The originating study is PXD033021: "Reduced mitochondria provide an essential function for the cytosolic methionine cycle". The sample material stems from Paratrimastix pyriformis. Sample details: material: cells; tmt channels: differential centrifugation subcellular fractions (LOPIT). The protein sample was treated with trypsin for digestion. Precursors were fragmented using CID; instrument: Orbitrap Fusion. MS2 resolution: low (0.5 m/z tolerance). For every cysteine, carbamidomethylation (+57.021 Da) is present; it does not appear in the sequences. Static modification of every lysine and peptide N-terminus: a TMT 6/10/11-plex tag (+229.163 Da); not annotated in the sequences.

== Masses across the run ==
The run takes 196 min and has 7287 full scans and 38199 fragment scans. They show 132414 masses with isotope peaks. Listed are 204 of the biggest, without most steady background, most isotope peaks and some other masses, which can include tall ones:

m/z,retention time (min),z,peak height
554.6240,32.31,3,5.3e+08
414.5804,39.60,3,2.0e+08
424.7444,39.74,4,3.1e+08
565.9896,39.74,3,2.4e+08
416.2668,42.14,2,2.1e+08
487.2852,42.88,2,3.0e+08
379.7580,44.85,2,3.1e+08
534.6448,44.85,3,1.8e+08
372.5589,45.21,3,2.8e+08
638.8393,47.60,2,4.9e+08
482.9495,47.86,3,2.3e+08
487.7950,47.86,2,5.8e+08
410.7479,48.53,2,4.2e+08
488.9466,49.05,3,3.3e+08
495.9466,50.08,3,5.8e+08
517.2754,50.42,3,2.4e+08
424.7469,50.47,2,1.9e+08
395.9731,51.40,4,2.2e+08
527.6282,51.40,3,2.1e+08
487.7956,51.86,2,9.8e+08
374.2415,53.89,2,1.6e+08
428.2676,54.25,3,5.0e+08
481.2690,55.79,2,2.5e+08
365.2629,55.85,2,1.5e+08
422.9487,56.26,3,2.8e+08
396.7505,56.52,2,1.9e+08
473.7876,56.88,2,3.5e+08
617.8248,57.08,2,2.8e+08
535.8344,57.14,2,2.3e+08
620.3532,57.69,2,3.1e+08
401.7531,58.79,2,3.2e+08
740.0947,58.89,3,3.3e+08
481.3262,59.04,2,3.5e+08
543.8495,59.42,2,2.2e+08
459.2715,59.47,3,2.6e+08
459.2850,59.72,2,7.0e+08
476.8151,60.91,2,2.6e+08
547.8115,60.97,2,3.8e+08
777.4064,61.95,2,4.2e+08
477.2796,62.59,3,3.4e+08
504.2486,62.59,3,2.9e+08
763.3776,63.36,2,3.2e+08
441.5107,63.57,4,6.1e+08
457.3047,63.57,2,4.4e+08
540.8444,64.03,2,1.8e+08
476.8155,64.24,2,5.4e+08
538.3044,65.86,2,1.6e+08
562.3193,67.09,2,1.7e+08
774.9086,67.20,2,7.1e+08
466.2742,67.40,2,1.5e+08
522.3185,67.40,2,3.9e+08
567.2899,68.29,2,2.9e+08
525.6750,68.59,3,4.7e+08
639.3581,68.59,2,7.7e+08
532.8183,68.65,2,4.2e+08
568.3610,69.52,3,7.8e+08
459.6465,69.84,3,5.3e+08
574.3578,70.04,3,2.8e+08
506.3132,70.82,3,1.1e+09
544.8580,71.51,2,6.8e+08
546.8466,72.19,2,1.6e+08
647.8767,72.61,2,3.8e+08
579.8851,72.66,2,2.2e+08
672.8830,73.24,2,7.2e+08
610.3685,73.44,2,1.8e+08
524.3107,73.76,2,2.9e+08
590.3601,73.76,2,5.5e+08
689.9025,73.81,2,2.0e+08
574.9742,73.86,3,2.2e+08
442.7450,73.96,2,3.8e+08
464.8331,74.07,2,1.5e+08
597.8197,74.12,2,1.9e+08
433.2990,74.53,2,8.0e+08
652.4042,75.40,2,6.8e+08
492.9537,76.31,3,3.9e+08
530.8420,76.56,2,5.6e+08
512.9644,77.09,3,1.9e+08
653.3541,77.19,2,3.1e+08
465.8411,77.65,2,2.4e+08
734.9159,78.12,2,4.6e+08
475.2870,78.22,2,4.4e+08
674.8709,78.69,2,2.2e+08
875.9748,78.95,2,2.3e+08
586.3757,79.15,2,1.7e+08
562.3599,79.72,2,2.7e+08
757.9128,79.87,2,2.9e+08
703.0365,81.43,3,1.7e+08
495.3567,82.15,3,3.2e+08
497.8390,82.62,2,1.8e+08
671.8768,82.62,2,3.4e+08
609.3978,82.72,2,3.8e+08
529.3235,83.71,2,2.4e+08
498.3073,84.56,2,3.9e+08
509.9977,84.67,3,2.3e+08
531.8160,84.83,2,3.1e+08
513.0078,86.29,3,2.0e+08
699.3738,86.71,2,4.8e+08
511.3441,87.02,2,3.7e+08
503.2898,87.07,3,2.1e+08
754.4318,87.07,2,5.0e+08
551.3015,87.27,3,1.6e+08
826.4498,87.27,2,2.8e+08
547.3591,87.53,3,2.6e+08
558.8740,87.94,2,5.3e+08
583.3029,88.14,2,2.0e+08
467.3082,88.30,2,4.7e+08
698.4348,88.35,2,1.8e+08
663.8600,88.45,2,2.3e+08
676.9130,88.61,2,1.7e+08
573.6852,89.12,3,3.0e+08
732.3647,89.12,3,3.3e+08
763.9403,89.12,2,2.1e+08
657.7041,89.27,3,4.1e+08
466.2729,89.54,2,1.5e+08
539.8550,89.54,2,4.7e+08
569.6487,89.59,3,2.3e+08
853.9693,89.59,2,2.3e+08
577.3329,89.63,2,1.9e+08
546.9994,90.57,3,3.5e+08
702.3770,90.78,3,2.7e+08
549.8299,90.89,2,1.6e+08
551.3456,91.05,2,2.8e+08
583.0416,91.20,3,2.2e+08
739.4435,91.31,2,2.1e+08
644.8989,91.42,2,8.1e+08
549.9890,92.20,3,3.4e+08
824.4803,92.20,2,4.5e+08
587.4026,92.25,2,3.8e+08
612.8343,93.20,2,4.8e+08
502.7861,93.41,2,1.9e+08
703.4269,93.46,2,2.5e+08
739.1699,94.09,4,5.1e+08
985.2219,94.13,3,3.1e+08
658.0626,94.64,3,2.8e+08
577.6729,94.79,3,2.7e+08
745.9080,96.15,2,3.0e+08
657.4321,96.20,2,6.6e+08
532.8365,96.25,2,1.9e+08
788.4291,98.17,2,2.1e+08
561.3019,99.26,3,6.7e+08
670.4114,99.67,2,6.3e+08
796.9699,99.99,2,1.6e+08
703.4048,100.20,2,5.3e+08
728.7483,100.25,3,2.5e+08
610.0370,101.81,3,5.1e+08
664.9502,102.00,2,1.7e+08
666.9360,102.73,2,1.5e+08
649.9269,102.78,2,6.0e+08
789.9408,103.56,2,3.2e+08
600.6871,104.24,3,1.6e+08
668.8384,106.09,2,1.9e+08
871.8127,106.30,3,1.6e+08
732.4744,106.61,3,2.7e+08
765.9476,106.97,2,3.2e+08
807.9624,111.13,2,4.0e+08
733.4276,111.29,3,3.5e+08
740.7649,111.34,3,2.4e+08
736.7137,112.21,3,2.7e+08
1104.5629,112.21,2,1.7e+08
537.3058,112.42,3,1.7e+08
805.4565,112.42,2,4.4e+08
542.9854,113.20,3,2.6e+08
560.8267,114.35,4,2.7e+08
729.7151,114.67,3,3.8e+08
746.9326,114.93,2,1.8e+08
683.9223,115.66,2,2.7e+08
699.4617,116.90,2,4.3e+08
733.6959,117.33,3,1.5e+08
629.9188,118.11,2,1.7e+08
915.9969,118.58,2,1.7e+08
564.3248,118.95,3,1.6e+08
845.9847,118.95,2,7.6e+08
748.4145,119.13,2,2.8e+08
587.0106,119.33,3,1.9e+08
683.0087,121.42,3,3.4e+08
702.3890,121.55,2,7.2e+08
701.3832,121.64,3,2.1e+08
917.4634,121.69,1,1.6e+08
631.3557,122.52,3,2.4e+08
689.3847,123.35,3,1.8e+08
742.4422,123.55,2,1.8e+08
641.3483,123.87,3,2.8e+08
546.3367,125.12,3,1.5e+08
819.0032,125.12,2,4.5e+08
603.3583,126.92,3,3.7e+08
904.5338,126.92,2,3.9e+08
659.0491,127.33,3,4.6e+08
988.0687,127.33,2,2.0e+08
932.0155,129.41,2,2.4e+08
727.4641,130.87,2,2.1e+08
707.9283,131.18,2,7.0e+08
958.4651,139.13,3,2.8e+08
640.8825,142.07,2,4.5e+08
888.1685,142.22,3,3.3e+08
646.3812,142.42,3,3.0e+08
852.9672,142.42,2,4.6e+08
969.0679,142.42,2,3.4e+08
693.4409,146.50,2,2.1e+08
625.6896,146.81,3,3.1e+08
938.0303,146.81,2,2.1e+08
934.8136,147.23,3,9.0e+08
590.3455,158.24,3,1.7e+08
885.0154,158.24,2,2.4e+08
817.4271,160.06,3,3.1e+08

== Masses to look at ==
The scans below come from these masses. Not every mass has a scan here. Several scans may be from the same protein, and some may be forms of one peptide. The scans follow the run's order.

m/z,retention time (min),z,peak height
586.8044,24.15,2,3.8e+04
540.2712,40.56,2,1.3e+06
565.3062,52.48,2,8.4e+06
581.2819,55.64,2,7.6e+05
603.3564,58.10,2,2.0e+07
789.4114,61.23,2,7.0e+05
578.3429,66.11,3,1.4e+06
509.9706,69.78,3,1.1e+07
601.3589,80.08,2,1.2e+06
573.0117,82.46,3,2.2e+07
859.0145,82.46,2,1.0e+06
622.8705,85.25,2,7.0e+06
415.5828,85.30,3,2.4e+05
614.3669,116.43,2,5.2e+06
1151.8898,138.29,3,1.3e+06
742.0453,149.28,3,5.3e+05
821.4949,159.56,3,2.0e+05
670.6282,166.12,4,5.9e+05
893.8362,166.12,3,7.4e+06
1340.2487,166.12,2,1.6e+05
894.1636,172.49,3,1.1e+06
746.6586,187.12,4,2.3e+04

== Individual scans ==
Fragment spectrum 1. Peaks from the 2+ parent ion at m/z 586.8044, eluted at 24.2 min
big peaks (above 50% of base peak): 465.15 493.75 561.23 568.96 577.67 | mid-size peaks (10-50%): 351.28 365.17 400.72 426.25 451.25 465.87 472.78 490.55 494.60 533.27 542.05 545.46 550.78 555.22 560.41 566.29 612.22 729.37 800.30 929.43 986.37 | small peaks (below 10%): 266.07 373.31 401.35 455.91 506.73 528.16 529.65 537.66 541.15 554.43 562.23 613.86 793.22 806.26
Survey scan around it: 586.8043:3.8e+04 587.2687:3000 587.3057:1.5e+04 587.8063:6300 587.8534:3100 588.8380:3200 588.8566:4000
Rank 1: HGHPAAEGPA (99%)
From: Ubiquitinconjugating enzyme subfamily protein (PAPYR_6789, A0ABQ8UK41)
Peak labels:
- 365.17: b5++
- 400.72: b6++
- 465.15: b7++
- 493.75: b8++
- 533.27: a3
- 561.23: b3
- 562.23: b3 M+1
- 577.67: prec-H2O++
- 612.22: y7
- 729.37: b5
- 800.30: b6
- 806.26: y9
- 929.43: b7
- 986.37: b8

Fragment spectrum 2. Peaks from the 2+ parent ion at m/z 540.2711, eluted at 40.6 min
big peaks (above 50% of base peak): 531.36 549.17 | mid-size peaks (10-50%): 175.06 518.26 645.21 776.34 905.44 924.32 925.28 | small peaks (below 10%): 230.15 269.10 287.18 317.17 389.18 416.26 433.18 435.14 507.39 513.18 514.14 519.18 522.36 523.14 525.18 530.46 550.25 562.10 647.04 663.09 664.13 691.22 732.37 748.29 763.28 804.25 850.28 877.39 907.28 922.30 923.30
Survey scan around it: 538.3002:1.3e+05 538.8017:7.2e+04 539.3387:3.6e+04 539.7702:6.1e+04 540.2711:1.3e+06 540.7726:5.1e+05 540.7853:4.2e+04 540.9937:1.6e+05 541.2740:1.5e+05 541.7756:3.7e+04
Rank 1: SVDNMER (99%)
From: Ubiquitinconjugating enzyme subfamily protein (PAPYR_6789, A0ABQ8UK41)
Peak labels:
- 175.06: y1
- 287.18: y2-NH3
- 317.17: b1
- 416.26: b2
- 435.14: y3
- 549.17: y4
- 550.25: y4 M+1
- 645.21: b4
- 664.13: y5
- 763.28: y6
- 776.34: b5
- 877.39: a6
- 905.44: b6

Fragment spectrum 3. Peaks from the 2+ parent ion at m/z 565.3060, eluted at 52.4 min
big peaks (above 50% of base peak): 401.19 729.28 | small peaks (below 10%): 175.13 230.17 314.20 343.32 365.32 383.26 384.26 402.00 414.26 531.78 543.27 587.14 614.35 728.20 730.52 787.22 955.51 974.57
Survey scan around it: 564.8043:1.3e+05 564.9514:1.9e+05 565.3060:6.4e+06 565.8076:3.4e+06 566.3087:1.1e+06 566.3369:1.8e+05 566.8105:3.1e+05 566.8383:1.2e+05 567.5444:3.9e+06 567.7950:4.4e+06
Rank 1: LAEADPER (99%)
From: Ubiquitinconjugating enzyme subfamily protein (PAPYR_6789, A0ABQ8UK41)
Peak labels:
- 175.13: y1
- 343.32: b1
- 383.26: y3-H2O
- 401.19: y3
- 402.00: y3 M+1
- 414.26: b2
- 543.27: b3
- 587.14: y5
- 614.35: b4
- 729.28: b5
- 955.51: b7

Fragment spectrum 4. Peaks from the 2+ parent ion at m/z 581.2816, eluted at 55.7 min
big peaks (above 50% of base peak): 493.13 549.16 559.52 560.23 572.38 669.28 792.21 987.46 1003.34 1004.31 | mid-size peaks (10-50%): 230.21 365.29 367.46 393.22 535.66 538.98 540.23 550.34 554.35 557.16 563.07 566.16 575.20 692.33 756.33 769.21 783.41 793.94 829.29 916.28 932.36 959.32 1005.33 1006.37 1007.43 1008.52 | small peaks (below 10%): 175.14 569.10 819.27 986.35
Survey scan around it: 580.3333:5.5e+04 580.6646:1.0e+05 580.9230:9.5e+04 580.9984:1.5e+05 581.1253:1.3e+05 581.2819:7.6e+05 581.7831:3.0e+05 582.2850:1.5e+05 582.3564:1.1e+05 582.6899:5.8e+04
Rank 1: YFECSAR (99%)
From: GTPase Rab7 (PAPYR_8165, A0ABQ8UBC3)
Peak labels:
- 175.14: y1
- 365.29: a1
- 393.22: b1
- 493.13: y4
- 540.23: b2
- 572.38: prec-H2O++
- 669.28: b3
- 769.21: y6
- 829.29: b4
- 916.28: b5
- 987.46: b6

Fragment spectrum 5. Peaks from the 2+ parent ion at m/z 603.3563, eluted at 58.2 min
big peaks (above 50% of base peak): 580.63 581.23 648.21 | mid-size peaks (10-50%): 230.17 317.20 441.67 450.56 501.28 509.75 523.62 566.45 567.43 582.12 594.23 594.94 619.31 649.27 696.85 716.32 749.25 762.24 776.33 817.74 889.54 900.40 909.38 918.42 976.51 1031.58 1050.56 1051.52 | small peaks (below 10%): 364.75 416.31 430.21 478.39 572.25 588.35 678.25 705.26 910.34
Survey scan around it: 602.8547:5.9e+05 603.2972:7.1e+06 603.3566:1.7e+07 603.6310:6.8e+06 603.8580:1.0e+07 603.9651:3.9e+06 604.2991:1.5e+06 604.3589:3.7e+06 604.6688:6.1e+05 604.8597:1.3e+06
Rank 1: SLATNTTLR (99%)
From: Ubiquitinconjugating enzyme subfamily protein (PAPYR_6789, A0ABQ8UK41)
Peak labels:
- 317.20: b1
- 430.21: b2
- 501.28: b3
- 594.23: prec-H2O++
- 705.26: y6
- 716.32: b5
- 776.33: y7
- 889.54: y8
- 900.40: b7-H2O
- 918.42: b7
- 1031.58: b8

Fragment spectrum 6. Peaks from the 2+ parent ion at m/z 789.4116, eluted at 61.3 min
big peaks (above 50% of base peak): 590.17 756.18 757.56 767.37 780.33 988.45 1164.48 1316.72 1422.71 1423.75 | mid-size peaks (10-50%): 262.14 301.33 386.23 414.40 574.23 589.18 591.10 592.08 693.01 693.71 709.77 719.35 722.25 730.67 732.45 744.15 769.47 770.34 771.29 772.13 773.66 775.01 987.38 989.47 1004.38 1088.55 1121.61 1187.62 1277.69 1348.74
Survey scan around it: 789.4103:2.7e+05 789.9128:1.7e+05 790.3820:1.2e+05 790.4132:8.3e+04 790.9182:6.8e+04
Rank 1: AICTQGEVVESR (99%)
From: Ubiquitinconjugating enzyme subfamily protein (PAPYR_6789, A0ABQ8UK41)
Peak labels:
- 262.14: y2
- 301.33: b1
- 386.23: a2
- 414.40: b2
- 574.23: b3
- 589.18: y5
- 780.33: prec-H2O++
- 1004.38: y9
- 1088.55: b8
- 1164.48: y10
- 1187.62: b9
- 1277.69: y11
- 1316.72: b10

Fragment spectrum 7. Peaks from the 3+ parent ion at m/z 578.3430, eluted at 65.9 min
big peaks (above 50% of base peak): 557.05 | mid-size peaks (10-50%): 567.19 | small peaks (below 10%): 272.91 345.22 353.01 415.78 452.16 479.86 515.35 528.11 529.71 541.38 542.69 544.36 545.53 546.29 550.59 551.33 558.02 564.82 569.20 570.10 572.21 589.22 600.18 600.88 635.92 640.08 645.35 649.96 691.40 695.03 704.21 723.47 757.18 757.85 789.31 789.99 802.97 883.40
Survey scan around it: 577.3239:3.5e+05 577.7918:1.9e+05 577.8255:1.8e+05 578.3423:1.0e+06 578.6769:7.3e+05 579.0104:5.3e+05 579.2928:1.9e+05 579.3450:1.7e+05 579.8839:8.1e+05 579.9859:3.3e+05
Rank 1: DKGAQAVAVM[Oxidation]LR (90%)
From: Ubiquitinconjugating enzyme subfamily protein (PAPYR_6789, A0ABQ8UK41)
Peak labels:
- 415.78: b4++
- 452.16: y8++
- 515.35: b6++
- 564.82: b7++
- 704.21: y6
- 723.47: b10++

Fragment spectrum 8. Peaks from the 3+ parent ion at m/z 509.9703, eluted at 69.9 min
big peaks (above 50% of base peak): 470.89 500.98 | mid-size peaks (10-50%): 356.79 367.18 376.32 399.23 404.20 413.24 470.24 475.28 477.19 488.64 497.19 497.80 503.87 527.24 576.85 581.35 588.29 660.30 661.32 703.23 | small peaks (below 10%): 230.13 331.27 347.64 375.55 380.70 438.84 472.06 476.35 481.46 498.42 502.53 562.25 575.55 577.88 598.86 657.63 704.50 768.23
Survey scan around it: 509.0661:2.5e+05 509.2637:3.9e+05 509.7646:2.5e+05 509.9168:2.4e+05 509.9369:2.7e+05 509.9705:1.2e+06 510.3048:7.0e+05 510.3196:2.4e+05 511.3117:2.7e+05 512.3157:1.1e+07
Rank 1: HPM[Oxidation]TLDLVK (99%)
From: Ubiquitinconjugating enzyme subfamily protein (PAPYR_6789, A0ABQ8UK41)
Peak labels:
- 347.64: b4-H2O++
- 356.79: b4++
- 367.18: b1
- 376.32: y1
- 404.20: b5-H2O++
- 413.24: b5++
- 470.89: b6++
- 475.28: y2
- 476.35: y2 M+1
- 503.87: prec-H2O+++
- 527.24: b7++
- 576.85: b8++
- 581.35: y8++
- 588.29: y3
- 703.23: y4

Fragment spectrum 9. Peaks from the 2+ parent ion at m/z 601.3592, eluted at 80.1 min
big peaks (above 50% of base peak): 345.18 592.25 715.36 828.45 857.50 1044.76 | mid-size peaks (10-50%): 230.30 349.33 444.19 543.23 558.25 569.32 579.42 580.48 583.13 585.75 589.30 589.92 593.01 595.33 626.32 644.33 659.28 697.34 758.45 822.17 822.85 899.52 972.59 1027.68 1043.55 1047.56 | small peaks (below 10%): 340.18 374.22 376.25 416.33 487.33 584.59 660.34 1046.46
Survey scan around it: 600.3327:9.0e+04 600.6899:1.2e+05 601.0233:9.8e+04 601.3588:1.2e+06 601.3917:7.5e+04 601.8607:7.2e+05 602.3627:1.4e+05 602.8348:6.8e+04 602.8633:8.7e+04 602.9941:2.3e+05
Rank 1: DVVTALAQR (99%)
From: Kinesin family member 7 (PAPYR_1906, A0ABQ8UW36)
Peak labels:
- 345.18: b1
- 374.22: y3
- 416.33: a2
- 444.19: b2
- 487.33: y4
- 543.23: b3
- 558.25: y5
- 592.25: prec-H2O++
- 626.32: b4-H2O
- 644.33: b4
- 659.28: y6
- 660.34: y6 M+1
- 697.34: b5-H2O
- 715.36: b5
- 758.45: y7
- 828.45: b6
- 857.50: y8
- 899.52: b7
- 1027.68: b8

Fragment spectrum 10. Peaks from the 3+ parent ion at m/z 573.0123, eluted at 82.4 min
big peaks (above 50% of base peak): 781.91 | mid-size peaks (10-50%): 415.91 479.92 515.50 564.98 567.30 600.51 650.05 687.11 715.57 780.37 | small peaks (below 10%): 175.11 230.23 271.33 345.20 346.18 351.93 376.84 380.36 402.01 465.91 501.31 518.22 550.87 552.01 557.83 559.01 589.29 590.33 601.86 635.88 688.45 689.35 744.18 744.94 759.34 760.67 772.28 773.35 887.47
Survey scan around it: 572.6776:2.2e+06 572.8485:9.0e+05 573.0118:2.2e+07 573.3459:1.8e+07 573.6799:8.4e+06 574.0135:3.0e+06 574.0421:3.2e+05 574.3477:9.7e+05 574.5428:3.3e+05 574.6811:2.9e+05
Relative to scan 7, this peptide measures about 15.99 Da lighter. Shared peaks include scan 7's b4++, b6++ and b7++. Moved by the same mass, divided by the ion's charge: scan 7's b10++ to 715.57, y6 to 688.45.
Rank 1: DKGAQAVAVMLR (99%)
From: Ubiquitinconjugating enzyme subfamily protein (PAPYR_6789, A0ABQ8UK41)
Peak labels:
- 175.11: y1
- 345.20: b1
- 415.91: b4++
- 479.92: y9++ or b5++
- 501.31: y4-NH3
- 515.50: b6++
- 518.22: y4
- 564.98: b7++
- 567.30: prec-H2O+++
- 589.29: y5
- 590.33: y5 M+1
- 600.51: b8++
- 650.05: b9++
- 687.11: y11++
- 688.45: y6
- 689.35: y6 M+1
- 715.57: b10++
- 887.47: y8

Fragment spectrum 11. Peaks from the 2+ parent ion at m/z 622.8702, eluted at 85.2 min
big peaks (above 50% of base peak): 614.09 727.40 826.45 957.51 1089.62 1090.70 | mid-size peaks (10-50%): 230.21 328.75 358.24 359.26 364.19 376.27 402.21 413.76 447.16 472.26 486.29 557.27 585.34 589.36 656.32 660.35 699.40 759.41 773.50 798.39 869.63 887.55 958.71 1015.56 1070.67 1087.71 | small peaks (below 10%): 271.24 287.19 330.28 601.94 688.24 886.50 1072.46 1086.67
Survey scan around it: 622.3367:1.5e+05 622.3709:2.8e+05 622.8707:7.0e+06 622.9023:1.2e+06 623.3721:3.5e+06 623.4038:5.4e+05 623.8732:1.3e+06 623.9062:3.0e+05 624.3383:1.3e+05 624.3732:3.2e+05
Compared with scan 10, this peptide measures about 472.29 Da lighter. The peaks in common include that scan's y5, y6 and y8.
Rank 1: GAQAVAVMLR (99%)
From: Ubiquitinconjugating enzyme subfamily protein (PAPYR_6789, A0ABQ8UK41)
Peak labels:
- 271.24: y2-NH3
- 287.19: b1
- 330.28: a2
- 358.24: b2
- 402.21: y3-NH3
- 486.29: b3
- 557.27: b4
- 589.36: y5
- 614.09: prec-H2O++
- 656.32: b5
- 688.24: y6
- 699.40: a6
- 727.40: b6
- 759.41: y7
- 826.45: b7
- 887.55: y8
- 957.51: b8
- 1070.67: b9

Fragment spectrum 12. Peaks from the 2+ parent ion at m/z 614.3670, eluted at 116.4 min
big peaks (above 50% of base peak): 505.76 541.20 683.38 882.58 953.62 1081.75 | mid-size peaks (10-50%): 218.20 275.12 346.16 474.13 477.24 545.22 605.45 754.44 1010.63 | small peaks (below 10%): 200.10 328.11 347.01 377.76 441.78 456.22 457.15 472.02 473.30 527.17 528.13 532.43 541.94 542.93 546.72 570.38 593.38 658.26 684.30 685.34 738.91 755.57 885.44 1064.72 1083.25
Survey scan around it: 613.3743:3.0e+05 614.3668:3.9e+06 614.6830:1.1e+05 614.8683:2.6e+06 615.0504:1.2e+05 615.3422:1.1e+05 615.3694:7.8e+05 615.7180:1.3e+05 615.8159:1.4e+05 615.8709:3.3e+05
Rank 1: LNLIAQAGAQ (99%)
From: Ubiquitinconjugating enzyme subfamily protein (PAPYR_6789, A0ABQ8UK41)
Peak labels:
- 200.10: y2-H2O
- 218.20: y2
- 275.12: y3
- 328.11: y4-H2O
- 346.16: y4
- 456.22: y5-H2O
- 474.13: y5
- 527.17: y6-H2O
- 545.22: y6
- 570.38: b3
- 605.45: prec-H2O++
- 658.26: y7
- 683.38: b4
- 684.30: b4 M+1
- 754.44: b5
- 755.57: b5 M+1
- 882.58: b6
- 885.44: y9
- 953.62: b7
- 1010.63: b8
- 1064.72: b9-NH3
- 1081.75: b9

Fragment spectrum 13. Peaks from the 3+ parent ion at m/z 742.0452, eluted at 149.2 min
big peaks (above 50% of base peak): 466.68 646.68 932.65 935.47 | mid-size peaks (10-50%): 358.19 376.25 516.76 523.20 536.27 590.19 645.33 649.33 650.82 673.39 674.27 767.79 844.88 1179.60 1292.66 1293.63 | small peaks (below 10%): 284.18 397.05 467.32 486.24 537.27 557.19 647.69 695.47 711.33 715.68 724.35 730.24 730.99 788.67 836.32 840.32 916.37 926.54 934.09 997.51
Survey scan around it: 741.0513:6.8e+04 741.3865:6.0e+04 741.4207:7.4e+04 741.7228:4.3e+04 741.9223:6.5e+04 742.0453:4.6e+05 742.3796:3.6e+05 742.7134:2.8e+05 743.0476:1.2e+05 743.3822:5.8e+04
Rank 1: SCDDEVPFLPWICK (99%)
From: poly(ADP-ribose) glycohydrolase (PAPYR_186, A0ABQ8V1K3)
Peak labels:
- 358.19: y1-H2O
- 376.25: y1
- 466.68: y5++
- 516.76: b7++
- 523.20: y6++
- 536.27: y2
- 537.27: y2 M+1
- 590.19: b8++
- 645.33: y8++
- 646.68: b9++
- 649.33: y3
- 788.67: b11++
- 836.32: b5
- 844.88: b12++
- 932.65: y5
- 935.47: b6
- 1179.60: b8
- 1292.66: b9
- 1293.63: b9 M+1

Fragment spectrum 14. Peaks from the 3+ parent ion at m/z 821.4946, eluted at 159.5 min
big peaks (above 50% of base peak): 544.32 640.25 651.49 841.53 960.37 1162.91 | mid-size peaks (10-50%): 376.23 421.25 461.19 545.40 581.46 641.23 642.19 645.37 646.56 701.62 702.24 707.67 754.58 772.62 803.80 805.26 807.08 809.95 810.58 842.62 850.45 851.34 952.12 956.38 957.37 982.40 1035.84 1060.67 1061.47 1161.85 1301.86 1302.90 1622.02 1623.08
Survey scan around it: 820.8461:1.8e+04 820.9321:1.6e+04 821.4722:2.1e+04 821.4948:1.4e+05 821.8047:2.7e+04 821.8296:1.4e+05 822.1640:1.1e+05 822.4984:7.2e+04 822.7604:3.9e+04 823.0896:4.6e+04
Rank 1: TPLVPLPLTPFTDPVTPAK (99%)
From: Uncharacterized protein (PAPYR_1527, A0ABQ8URT3)
Peak labels:
- 376.23: y1
- 421.25: y6++
- 544.32: y3
- 545.40: y3 M+1
- 581.46: b9++
- 640.25: b4
- 641.23: b4 M+1
- 645.37: y4
- 646.56: y4 M+1
- 651.49: y10++
- 702.24: y11++
- 807.08: y13++
- 841.53: y6
- 842.62: y6 M+1
- 850.45: b6
- 956.38: y7
- 960.37: b16++
- 1060.67: b8
- 1161.85: b9
- 1301.86: y10
- 1302.90: y10 M+1
- 1622.02: b13

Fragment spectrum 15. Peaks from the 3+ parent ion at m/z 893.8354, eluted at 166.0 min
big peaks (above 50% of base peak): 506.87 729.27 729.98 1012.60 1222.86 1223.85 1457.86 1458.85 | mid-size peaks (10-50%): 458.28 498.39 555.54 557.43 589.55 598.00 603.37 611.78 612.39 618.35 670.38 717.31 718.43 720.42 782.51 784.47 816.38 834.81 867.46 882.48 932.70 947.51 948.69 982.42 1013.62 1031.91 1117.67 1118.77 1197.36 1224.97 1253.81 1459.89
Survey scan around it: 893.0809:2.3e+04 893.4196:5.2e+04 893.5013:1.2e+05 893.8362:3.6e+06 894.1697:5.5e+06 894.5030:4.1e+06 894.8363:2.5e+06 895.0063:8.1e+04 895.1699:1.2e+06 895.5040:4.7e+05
Rank 1: TLLLNNNPIPNEGIMVVCGLLR (99%)
From: Ubiquitinconjugating enzyme subfamily protein (PAPYR_6789, A0ABQ8UK41)
Peak labels:
- 458.28: y4
- 506.87: b7++
- 555.54: b8++
- 557.43: b3
- 618.35: y5
- 670.38: b4
- 717.31: y6 or b11++
- 720.42: y13-H2O++
- 729.27: y13++
- 784.47: b5
- 816.38: y7
- 834.81: y15++
- 867.46: b14++
- 882.48: y16-H2O++
- 932.70: b15++
- 947.51: y8
- 982.42: b16++
- 1012.60: b7
- 1013.62: b7 M+1
- 1031.91: b17++
- 1117.67: y10
- 1222.86: b9
- 1223.85: b9 M+1
- 1457.86: y13
- 1458.85: y13 M+1

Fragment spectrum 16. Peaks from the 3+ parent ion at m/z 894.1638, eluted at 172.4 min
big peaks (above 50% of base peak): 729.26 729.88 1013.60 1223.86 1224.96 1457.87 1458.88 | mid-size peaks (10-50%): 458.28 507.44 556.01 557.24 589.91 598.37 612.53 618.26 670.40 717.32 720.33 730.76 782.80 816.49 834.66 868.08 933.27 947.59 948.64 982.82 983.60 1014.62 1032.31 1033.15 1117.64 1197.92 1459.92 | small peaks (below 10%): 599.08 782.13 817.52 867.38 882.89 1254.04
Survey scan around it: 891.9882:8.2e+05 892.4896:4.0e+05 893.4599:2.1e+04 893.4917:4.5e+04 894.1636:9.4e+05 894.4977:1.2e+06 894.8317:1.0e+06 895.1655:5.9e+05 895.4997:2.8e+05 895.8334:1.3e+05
Rank 1: TLLLNNN[Deamidated]PIPNEGIMVVCGLLR (35%) or TLLLN[Deamidated]NNPIPNEGIMVVCGLLR (35%) or TLLLNN[Deamidated]NPIPNEGIMVVCGLLR (30%)
From: Ubiquitinconjugating enzyme subfamily protein (PAPYR_6789, A0ABQ8UK41)
Peak labels, taking the likeliest candidate:
- 458.28: y4
- 507.44: b7++
- 556.01: b8++
- 612.53: b9++
- 618.26: y5
- 670.40: b4
- 717.32: y6
- 729.88: y13++
- 782.80: b12++
- 816.49: y7
- 817.52: y7 M+1
- 834.66: y15++
- 867.38: b14++
- 933.27: b15++
- 947.59: y8
- 982.82: b16++
- 1013.60: b7
- 1014.62: b7 M+1
- 1032.31: b17++
- 1117.64: y10
- 1223.86: b9
- 1224.96: b9 M+1
- 1254.04: b21++
- 1457.87: y13
- 1458.88: y13 M+1

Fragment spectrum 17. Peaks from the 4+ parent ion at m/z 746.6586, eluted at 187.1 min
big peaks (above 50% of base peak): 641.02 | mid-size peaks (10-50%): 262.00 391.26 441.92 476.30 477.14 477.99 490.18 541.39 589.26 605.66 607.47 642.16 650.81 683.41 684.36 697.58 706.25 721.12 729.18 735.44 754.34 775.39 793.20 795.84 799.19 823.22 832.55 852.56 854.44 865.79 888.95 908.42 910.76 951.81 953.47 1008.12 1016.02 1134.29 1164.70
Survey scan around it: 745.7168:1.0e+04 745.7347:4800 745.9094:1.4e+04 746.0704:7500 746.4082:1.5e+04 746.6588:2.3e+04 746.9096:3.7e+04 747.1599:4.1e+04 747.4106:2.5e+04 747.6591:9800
Rank 1: LNLIAQAGAQALIEAICTQGEVVESR (90%)
From: Ubiquitinconjugating enzyme subfamily protein (PAPYR_6789, A0ABQ8UK41)
Peak labels:
- 262.00: y2
- 391.26: y3
- 441.92: b6++
- 490.18: y4
- 541.39: b9++
- 589.26: y5
- 641.02: b11++
- 683.41: b4
- 684.36: b4 M+1
- 697.58: b12++
- 754.34: b5 or b13++
- 775.39: y7
- 795.84: y14++
- 852.56: y15++
- 854.44: b15++ or a6
- 910.76: b16++
- 951.81: y17++
- 953.47: b7
- 1016.02: y19++

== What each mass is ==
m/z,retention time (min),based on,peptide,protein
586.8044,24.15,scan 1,HGHPAAEGPA,Ubiquitinconjugating enzyme subfamily protein (A0ABQ8UK41)
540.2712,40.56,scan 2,SVDNMER,Ubiquitinconjugating enzyme subfamily protein (A0ABQ8UK41)
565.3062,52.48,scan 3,LAEADPER,Ubiquitinconjugating enzyme subfamily protein (A0ABQ8UK41)
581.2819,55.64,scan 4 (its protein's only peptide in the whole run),YFECSAR,GTPase Rab7 (A0ABQ8UBC3) (rests on one peptide)
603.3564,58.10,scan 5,SLATNTTLR,Ubiquitinconjugating enzyme subfamily protein (A0ABQ8UK41)
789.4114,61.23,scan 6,AICTQGEVVESR,Ubiquitinconjugating enzyme subfamily protein (A0ABQ8UK41)
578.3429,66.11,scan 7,DKGAQAVAVM[Oxidation]LR,Ubiquitinconjugating enzyme subfamily protein (A0ABQ8UK41)
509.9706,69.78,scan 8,HPM[Oxidation]TLDLVK,Ubiquitinconjugating enzyme subfamily protein (A0ABQ8UK41)
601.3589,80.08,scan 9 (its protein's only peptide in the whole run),DVVTALAQR,Kinesin family member 7 (A0ABQ8UW36) (rests on one peptide)
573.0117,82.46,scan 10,DKGAQAVAVMLR,Ubiquitinconjugating enzyme subfamily protein (A0ABQ8UK41)
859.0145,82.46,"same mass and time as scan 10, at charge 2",DKGAQAVAVMLR,Ubiquitinconjugating enzyme subfamily protein (A0ABQ8UK41)
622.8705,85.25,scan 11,GAQAVAVMLR,Ubiquitinconjugating enzyme subfamily protein (A0ABQ8UK41)
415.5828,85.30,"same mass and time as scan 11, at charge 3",GAQAVAVMLR,Ubiquitinconjugating enzyme subfamily protein (A0ABQ8UK41)
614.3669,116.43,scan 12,LNLIAQAGAQ,Ubiquitinconjugating enzyme subfamily protein (A0ABQ8UK41)
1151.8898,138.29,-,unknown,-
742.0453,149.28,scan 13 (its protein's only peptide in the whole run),SCDDEVPFLPWICK,poly(ADP-ribose) glycohydrolase (A0ABQ8V1K3) (rests on one peptide)
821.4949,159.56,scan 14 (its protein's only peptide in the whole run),TPLVPLPLTPFTDPVTPAK,Uncharacterized protein (A0ABQ8URT3) (rests on one peptide)
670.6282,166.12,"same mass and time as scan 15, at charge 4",TLLLNNNPIPNEGIMVVCGLLR,Ubiquitinconjugating enzyme subfamily protein (A0ABQ8UK41)
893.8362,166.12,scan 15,TLLLNNNPIPNEGIMVVCGLLR,Ubiquitinconjugating enzyme subfamily protein (A0ABQ8UK41)
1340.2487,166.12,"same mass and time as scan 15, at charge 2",TLLLNNNPIPNEGIMVVCGLLR,Ubiquitinconjugating enzyme subfamily protein (A0ABQ8UK41)
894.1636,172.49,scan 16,TLLLNNN[Deamidated]PIPNEGIMVVCGLLR (site uncertain),Ubiquitinconjugating enzyme subfamily protein (A0ABQ8UK41)
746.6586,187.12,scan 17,LNLIAQAGAQALIEAICTQGEVVESR,Ubiquitinconjugating enzyme subfamily protein (A0ABQ8UK41)

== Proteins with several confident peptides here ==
- Scans 1, 2, 3, 5, 6, 7, 8, 10, 11, 12, 15, 16 and 17: 11 peptides of Ubiquitinconjugating enzyme subfamily protein (PAPYR_6789, A0ABQ8UK41). These scans cover residues 1136-1144, 1211-1222, 1234-1269, 1300-1321, 1325-1333, 1335-1342 and 1440-1446 of its 1479 residues.